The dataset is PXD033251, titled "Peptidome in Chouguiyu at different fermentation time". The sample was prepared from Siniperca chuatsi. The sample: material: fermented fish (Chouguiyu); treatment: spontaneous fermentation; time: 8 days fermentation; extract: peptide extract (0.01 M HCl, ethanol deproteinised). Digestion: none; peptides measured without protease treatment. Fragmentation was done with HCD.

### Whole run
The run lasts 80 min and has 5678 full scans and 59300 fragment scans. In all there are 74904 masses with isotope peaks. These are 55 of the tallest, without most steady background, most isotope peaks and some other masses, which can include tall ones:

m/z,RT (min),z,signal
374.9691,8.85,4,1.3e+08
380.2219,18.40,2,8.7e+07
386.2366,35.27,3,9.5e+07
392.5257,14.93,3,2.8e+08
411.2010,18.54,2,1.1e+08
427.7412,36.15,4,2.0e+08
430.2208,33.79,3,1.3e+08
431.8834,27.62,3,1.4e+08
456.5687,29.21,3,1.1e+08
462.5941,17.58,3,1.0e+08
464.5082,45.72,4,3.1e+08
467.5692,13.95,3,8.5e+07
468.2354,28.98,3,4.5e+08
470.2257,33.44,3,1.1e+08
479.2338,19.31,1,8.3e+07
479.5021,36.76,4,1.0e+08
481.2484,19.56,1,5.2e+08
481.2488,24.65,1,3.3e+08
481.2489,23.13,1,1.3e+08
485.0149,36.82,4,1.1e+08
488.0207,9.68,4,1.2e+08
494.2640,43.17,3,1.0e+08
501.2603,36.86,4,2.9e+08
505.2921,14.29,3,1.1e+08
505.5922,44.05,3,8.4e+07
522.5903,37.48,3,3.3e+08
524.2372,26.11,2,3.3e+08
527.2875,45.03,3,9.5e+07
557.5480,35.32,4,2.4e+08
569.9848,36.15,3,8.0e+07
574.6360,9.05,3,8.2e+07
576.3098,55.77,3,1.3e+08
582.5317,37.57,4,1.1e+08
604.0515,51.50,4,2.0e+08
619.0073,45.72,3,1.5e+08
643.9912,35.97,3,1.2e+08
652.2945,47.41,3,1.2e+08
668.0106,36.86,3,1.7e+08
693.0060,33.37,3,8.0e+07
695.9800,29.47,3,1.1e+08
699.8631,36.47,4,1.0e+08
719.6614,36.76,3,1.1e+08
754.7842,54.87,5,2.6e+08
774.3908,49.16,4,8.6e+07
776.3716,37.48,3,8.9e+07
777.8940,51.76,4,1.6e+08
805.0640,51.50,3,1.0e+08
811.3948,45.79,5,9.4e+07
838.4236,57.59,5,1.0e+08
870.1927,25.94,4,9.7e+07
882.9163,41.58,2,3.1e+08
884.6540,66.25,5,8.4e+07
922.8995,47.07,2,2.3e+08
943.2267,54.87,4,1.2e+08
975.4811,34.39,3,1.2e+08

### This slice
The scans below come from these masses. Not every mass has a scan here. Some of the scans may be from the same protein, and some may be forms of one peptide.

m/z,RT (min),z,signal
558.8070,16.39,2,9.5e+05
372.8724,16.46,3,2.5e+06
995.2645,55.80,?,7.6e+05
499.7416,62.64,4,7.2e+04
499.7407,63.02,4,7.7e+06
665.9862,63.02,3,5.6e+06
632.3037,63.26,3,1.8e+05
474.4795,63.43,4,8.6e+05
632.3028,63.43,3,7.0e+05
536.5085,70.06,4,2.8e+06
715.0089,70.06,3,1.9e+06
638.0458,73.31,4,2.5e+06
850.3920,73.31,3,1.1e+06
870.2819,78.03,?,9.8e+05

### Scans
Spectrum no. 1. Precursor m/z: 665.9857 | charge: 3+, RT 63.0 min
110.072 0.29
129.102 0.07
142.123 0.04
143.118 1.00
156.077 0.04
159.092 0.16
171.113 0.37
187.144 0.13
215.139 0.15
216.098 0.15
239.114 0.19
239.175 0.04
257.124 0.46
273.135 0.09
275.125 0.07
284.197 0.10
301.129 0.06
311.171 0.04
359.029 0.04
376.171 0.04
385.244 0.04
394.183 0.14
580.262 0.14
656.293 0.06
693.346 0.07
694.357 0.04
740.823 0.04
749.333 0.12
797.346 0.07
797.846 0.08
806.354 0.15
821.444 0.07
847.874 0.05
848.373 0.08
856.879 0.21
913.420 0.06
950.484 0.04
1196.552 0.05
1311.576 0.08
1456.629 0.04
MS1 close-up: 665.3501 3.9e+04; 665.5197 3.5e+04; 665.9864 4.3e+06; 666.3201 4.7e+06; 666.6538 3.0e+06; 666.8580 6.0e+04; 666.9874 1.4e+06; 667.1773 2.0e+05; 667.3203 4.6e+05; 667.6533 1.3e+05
Proposed sequence: GIITNWDDMEKIWHHT
Estimated confidence: confident
Source protein: Skeletal muscle alpha-actin (Q6TKP3, Siniperca chuatsi)
Annotated peaks: {"imm H": 110.072, "a2": 143.118, "imm W": 159.092, "b2": 171.113, "internal-IT-CO": 187.144, "internal-IT": 215.139, "internal-TN": 216.098, "y2-H2O": 239.114, "y2": 257.124, "internal-NW-CO": 273.135, "internal-HH": 275.125, "b3": 284.197, "internal-NW": 301.129, "y3-H2O": 376.171, "b4": 385.244, "y3": 394.183, "y4": 580.262, "y10^2+": 656.293, "y5": 693.346, "y11-NH3^2+": 740.823, "y11^2+": 749.333, "y12-H2O^2+": 797.346, "y12-NH3^2+": 797.846, "y12^2+": 806.354, "y6": 821.444, "y13-H2O^2+": 847.874, "y13-NH3^2+": 848.373, "y13^2+": 856.879, "y14^2+": 913.420, "y7": 950.484, "y9": 1196.552, "y10": 1311.576}

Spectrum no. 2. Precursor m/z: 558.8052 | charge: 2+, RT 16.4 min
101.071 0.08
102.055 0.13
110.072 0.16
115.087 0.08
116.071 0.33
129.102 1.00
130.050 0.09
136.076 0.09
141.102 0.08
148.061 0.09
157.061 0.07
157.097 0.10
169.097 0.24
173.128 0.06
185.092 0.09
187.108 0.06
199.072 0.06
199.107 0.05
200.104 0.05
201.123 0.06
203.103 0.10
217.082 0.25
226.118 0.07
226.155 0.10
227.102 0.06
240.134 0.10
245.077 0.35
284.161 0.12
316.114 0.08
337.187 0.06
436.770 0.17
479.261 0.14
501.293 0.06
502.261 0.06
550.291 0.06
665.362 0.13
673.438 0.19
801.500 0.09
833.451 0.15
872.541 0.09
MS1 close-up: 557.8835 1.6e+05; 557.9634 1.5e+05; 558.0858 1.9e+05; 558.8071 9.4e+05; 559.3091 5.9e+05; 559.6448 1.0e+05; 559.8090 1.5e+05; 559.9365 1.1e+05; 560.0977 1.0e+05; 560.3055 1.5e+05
Proposed sequence: DEAQSKRGIL
Estimated confidence: fairly confident
Source protein: Skeletal muscle alpha-actin (Q6TKP3, Siniperca chuatsi)
Annotated peaks: {"imm Q": 101.071, "imm E": 102.055, "a2": 217.082, "b2": 245.077, "b3": 316.114, "y8^2+": 436.770, "y9^2+": 501.293, "precursor-NH3^2+": 550.291, "y6": 673.438, "y7": 801.500, "y8": 872.541}

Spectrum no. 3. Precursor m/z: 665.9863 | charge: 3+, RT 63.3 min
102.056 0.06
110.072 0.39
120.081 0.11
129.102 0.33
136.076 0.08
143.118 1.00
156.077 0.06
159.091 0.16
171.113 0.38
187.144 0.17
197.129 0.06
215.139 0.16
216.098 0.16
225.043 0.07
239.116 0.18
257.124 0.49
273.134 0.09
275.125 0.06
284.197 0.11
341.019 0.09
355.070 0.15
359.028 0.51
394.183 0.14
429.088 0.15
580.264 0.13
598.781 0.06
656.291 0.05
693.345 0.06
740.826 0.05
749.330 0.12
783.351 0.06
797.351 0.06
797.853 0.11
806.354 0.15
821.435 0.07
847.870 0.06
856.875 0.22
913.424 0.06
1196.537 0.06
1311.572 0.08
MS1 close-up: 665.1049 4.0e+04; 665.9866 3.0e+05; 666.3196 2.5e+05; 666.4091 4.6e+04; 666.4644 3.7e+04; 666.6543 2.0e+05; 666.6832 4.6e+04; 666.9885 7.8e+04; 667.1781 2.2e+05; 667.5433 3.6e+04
Same precursor as scan 1 and at about the same time. Recurring here: that scan's y6, y9, y10, y10^2+, y11^2+, y12^2+, y13^2+ and y14^2+.
Proposed sequence: GIITNWDDMEKIWHHT
Estimated confidence: confident
Source protein: Skeletal muscle alpha-actin (Q6TKP3, Siniperca chuatsi)
Annotated peaks: {"y1-H2O": 102.056, "imm H": 110.072, "a2": 143.118, "imm W": 159.091, "b2": 171.113, "internal-IT-CO": 187.144, "internal-IT-H2O": 197.129, "internal-IT": 215.139, "internal-TN": 216.098, "y2-H2O": 239.116, "y2": 257.124, "internal-HH": 275.125, "b3": 284.197, "y3": 394.183, "y4": 580.264, "y9^2+": 598.781, "y10^2+": 656.291, "y5": 693.345, "y11-NH3^2+": 740.826, "y11^2+": 749.330, "y12-H2O^2+": 797.351, "y12-NH3^2+": 797.853, "y12^2+": 806.354, "y6": 821.435, "y13-H2O^2+": 847.870, "y13^2+": 856.875, "y14^2+": 913.424, "y9": 1196.537, "y10": 1311.572}

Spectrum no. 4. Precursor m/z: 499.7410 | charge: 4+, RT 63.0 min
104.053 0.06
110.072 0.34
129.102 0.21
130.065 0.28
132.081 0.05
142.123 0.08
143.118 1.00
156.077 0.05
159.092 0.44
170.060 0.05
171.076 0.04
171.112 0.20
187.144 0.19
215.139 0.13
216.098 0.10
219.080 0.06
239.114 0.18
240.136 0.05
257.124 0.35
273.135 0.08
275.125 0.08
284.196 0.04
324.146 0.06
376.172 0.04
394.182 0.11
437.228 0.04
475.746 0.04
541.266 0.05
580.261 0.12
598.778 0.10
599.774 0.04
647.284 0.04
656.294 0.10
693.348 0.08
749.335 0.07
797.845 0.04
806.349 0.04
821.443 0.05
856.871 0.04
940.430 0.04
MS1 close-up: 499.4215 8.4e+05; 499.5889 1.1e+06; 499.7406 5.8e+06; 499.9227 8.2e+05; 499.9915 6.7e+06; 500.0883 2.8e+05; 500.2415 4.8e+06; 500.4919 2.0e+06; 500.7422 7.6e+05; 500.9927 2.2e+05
Same neutral mass as scan 1, at another charge and at about the same time. Recurring here: that scan's y3, y4, y5, y6, y10^2+, y11^2+, y12^2+ and y13^2+.
Proposed sequence: GIITNWDDMEKIWHHT
Estimated confidence: confident
Source protein: Skeletal muscle alpha-actin (Q6TKP3, Siniperca chuatsi)
Annotated peaks: {"imm M": 104.053, "imm H": 110.072, "a2": 143.118, "imm W": 159.092, "b2": 171.112, "internal-IT-CO": 187.144, "internal-IT": 215.139, "internal-TN": 216.098, "y2-H2O": 239.114, "y2": 257.124, "internal-HH": 275.125, "b3": 284.196, "internal-WH": 324.146, "y3-H2O": 376.172, "y3": 394.182, "internal-IWH": 437.228, "y7^2+": 475.746, "y8^2+": 541.266, "y4": 580.261, "y9^2+": 598.778, "y10-H2O^2+": 647.284, "y10^2+": 656.294, "y5": 693.348, "y11^2+": 749.335, "y12-NH3^2+": 797.845, "y12^2+": 806.349, "y6": 821.443, "y13^2+": 856.871}

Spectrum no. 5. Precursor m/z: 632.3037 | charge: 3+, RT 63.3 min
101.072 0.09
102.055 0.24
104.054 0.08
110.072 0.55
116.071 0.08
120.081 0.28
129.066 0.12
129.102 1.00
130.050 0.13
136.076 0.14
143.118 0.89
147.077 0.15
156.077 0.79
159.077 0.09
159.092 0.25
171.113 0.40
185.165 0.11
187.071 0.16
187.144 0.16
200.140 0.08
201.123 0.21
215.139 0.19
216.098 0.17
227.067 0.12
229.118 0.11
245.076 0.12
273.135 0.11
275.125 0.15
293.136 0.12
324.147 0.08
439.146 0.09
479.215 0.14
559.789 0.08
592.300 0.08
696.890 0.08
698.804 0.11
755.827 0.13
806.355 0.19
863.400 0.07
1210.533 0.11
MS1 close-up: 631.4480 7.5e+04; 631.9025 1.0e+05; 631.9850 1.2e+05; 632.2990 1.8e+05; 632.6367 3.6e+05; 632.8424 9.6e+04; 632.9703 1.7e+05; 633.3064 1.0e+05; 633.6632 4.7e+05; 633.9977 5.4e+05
Relative to scan 4, the neutral mass is about 101.05 Da lighter. Recurring here: that scan's b2. Moved by the same mass, divided by the ion's charge: that scan's y2 to 156.077 (y1 here), y3 to 293.136 (y2 here), y4 to 479.215 (y3 here), y5 to 592.300 (y4 here), y11^2+ to 698.804 (y10^2+ here).
Proposed sequence: GIITNWDDMEKIWHH
Estimated confidence: confident
Source protein: Skeletal muscle alpha-actin (Q6TKP3, Siniperca chuatsi)
Annotated peaks: {"imm E": 102.055, "imm M": 104.054, "imm H": 110.072, "a2": 143.118, "y1": 156.077, "imm W": 159.092, "b2": 171.113, "internal-IT-CO": 187.144, "internal-IT": 215.139, "internal-TN": 216.098, "y2-H2O": 275.125, "y2": 293.136, "internal-WH": 324.147, "y3": 479.215, "y4": 592.300, "y10^2+": 698.804, "y11^2+": 755.827, "y12^2+": 806.355, "y9": 1210.533}

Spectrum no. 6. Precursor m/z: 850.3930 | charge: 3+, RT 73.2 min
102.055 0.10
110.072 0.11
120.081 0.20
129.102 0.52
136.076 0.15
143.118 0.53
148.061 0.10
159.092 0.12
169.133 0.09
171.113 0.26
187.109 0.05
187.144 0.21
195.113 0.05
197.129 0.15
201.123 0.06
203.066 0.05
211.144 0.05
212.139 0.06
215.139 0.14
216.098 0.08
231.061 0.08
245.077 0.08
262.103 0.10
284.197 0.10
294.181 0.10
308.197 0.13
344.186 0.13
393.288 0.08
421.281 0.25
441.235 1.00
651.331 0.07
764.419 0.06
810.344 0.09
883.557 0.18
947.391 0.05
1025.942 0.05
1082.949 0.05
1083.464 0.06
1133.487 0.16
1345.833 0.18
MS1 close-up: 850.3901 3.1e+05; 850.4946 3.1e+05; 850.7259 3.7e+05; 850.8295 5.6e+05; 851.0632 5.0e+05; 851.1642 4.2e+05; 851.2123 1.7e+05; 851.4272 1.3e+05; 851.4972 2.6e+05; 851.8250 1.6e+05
Compared with scan 3, the neutral mass is about 553.22 Da heavier. The peaks in common include that scan's b2 and b3. Shifted by that mass, divided by the ion's charge: that scan's y2 to 810.344 (y6 here), y4 to 1133.487 (y8 here), y11^2+ to 1025.942 (y15^2+ here).
Proposed sequence: GIITNWDDMEKIWHHTFYNE
Estimated confidence: fairly confident
Source protein: Skeletal muscle alpha-actin (Q6TKP3, Siniperca chuatsi)
Annotated peaks: {"imm E": 102.055, "imm H": 110.072, "imm F": 120.081, "imm Y": 136.076, "a2": 143.118, "y1": 148.061, "imm W": 159.092, "b2": 171.113, "y2-NH3": 245.077, "y2": 262.103, "b3": 284.197, "y6": 810.344, "y15^2+": 1025.942, "y8": 1133.487}

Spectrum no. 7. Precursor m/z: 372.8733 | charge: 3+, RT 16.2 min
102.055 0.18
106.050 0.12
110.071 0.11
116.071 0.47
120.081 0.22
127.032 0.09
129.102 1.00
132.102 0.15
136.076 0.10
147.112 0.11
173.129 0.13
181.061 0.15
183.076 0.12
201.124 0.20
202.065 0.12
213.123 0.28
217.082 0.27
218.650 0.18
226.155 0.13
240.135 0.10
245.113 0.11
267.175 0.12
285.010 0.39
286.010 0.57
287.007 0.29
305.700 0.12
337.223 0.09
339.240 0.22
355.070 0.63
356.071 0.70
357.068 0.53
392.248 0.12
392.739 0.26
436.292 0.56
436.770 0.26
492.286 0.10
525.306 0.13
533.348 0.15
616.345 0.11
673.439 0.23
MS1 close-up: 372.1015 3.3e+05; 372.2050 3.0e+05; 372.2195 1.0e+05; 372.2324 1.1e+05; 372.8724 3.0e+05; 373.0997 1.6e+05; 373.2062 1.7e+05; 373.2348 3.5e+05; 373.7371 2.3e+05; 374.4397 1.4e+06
Proposed sequence: DEAQSKRGIL
Estimated confidence: fairly confident
Source protein: Skeletal muscle alpha-actin (Q6TKP3, Siniperca chuatsi)
Annotated peaks: {"imm E": 102.055, "y1": 132.102, "a2": 217.082, "y6^2+": 337.223, "y7-H2O^2+": 392.248, "y7-NH3^2+": 392.739, "y8^2+": 436.770, "y9-H2O^2+": 492.286, "y6": 673.439}

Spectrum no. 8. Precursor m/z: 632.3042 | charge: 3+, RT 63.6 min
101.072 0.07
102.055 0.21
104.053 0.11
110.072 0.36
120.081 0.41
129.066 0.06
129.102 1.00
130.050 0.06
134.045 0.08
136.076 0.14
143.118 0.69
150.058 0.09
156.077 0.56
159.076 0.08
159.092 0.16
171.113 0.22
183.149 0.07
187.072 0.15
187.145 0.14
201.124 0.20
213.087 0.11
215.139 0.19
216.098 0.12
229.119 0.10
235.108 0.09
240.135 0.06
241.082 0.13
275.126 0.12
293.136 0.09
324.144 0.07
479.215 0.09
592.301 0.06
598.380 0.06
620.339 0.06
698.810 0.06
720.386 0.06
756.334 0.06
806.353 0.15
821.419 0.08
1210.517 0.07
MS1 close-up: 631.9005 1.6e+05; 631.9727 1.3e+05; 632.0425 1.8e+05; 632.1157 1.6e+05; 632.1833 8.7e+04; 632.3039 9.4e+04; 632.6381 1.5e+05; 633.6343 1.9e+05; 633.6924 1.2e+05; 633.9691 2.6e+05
The same precursor as scan 5 and at about the same time. Recurring here: that scan's b2, y1, y2, y3, y4, y9, y10^2+ and y12^2+.
Proposed sequence: GIITNWDDMEKIWHH
Estimated confidence: confident
Source protein: Skeletal muscle alpha-actin (Q6TKP3, Siniperca chuatsi)
Annotated peaks: {"imm E": 102.055, "imm M": 104.053, "imm H": 110.072, "a2": 143.118, "y1": 156.077, "imm W": 159.092, "b2": 171.113, "internal-IT-CO": 187.145, "internal-IT": 215.139, "internal-TN": 216.098, "y2-H2O": 275.126, "y2": 293.136, "internal-WH": 324.144, "y3": 479.215, "y4": 592.301, "y10^2+": 698.810, "y5": 720.386, "y12^2+": 806.353, "y9": 1210.517}

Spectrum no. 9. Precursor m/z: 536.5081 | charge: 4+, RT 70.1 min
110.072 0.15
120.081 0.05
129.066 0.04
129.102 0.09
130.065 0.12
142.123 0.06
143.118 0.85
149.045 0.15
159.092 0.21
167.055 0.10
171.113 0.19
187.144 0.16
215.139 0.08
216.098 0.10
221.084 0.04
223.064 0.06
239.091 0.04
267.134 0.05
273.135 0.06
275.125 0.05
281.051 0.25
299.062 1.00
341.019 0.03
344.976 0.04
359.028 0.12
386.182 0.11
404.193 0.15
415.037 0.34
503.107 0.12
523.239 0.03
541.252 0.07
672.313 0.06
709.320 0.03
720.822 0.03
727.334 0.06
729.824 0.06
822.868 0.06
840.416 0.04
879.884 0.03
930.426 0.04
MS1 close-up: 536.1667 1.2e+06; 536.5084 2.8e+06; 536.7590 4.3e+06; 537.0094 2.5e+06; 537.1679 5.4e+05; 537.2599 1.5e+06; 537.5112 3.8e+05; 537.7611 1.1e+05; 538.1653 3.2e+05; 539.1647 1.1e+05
Compared with scan 3, the neutral mass is about 147.07 Da heavier. The peaks in common include that scan's b2. Moved by the same mass, divided by the ion's charge: that scan's y2 to 404.193 (y3 here), y3 to 541.252 (y4 here), y4 to 727.334 (y5 here), y5 to 840.416 (y6 here), y9^2+ to 672.313 (y10^2+ here).
Proposed sequence: GIITNWDDMEKIWHHTF
Estimated confidence: confident
Source protein: Skeletal muscle alpha-actin (Q6TKP3, Siniperca chuatsi)
Annotated peaks: {"imm H": 110.072, "imm F": 120.081, "a2": 143.118, "imm W": 159.092, "b2": 171.113, "internal-IT-CO": 187.144, "internal-IT": 215.139, "internal-TN": 216.098, "y2": 267.134, "internal-HH": 275.125, "y3-H2O": 386.182, "y3": 404.193, "y4-H2O": 523.239, "y4": 541.252, "y10^2+": 672.313, "y5-H2O": 709.320, "y11-H2O^2+": 720.822, "y5": 727.334, "y11^2+": 729.824, "y12^2+": 822.868, "y6": 840.416, "y13^2+": 879.884}

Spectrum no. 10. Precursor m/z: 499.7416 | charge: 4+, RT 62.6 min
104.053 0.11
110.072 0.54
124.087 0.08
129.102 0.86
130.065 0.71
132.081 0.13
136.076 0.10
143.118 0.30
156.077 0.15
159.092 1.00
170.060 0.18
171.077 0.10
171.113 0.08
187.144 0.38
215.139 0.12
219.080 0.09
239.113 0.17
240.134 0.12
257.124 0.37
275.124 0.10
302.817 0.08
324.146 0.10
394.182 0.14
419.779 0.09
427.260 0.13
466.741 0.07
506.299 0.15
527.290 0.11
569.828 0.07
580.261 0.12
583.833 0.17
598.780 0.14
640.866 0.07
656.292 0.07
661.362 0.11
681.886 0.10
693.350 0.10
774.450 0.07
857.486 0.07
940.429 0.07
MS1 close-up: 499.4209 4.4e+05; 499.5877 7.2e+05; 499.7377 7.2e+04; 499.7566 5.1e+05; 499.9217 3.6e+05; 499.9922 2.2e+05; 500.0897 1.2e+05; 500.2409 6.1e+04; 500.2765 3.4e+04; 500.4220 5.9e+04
The same neutral mass as scan 3, in a different charge state. Shared peaks include that scan's b2, y2, y3, y4, y5, y9^2+ and y10^2+.
Proposed sequence: GIITNWDDMEKIWHHT
Estimated confidence: fairly confident
Source protein: Skeletal muscle alpha-actin (Q6TKP3, Siniperca chuatsi)
Annotated peaks: {"imm M": 104.053, "imm H": 110.072, "a2": 143.118, "imm W": 159.092, "b2": 171.113, "internal-IT-CO": 187.144, "internal-IT": 215.139, "y2-H2O": 239.113, "y2": 257.124, "internal-HH": 275.124, "internal-WH": 324.146, "y3": 394.182, "y7-H2O^2+": 466.741, "y4": 580.261, "y9^2+": 598.780, "y10^2+": 656.292, "y5": 693.350}

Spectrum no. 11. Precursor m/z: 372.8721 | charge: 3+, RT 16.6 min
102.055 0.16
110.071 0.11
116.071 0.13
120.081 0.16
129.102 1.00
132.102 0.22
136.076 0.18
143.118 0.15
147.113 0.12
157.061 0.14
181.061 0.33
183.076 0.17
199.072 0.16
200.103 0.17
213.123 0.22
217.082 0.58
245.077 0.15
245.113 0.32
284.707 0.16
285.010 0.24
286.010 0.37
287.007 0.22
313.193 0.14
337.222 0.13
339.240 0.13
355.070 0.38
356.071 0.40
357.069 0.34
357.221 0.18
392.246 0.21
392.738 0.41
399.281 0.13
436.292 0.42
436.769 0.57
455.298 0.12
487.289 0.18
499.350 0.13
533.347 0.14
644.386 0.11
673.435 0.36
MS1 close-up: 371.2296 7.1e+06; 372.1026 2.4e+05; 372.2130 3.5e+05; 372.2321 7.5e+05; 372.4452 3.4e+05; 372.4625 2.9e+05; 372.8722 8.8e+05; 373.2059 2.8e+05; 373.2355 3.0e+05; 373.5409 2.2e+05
Same neutral mass as scan 2, in a different charge state and at about the same time. The peaks in common include scan 2's b2, y6 and y8^2+.
Proposed sequence: DEAQSKRGIL
Estimated confidence: fairly confident
Source protein: Skeletal muscle alpha-actin (Q6TKP3, Siniperca chuatsi)
Annotated peaks: {"imm E": 102.055, "y1": 132.102, "a2": 217.082, "b2": 245.077, "y6^2+": 337.222, "y7-H2O^2+": 392.246, "y7-NH3^2+": 392.738, "y8^2+": 436.769, "y6": 673.435}

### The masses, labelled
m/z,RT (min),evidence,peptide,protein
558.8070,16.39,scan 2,DEAQSKRGIL,Skeletal muscle alpha-actin (Q6TKP3)
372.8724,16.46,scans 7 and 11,DEAQSKRGIL,Skeletal muscle alpha-actin (Q6TKP3)
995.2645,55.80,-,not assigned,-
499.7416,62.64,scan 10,GIITNWDDMEKIWHHT,Skeletal muscle alpha-actin (Q6TKP3)
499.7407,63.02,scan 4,GIITNWDDMEKIWHHT,Skeletal muscle alpha-actin (Q6TKP3)
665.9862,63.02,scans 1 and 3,GIITNWDDMEKIWHHT,Skeletal muscle alpha-actin (Q6TKP3)
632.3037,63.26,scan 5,GIITNWDDMEKIWHH,Skeletal muscle alpha-actin (Q6TKP3)
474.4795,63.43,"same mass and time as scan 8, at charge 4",GIITNWDDMEKIWHH,Skeletal muscle alpha-actin (Q6TKP3)
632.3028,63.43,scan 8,GIITNWDDMEKIWHH,Skeletal muscle alpha-actin (Q6TKP3)
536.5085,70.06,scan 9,GIITNWDDMEKIWHHTF,Skeletal muscle alpha-actin (Q6TKP3)
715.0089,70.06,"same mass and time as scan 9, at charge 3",GIITNWDDMEKIWHHTF,Skeletal muscle alpha-actin (Q6TKP3)
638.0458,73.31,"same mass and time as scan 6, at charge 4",GIITNWDDMEKIWHHTFYNE,Skeletal muscle alpha-actin (Q6TKP3)
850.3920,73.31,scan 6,GIITNWDDMEKIWHHTFYNE,Skeletal muscle alpha-actin (Q6TKP3)
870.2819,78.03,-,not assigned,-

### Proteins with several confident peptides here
- Scans 1, 2, 3, 4, 5, 6, 7, 8, 9, 10 and 11: 5 peptides of Skeletal muscle alpha-actin (Q6TKP3, Siniperca chuatsi). These scans cover residues 58-67 and 76-95 of its 377 residues.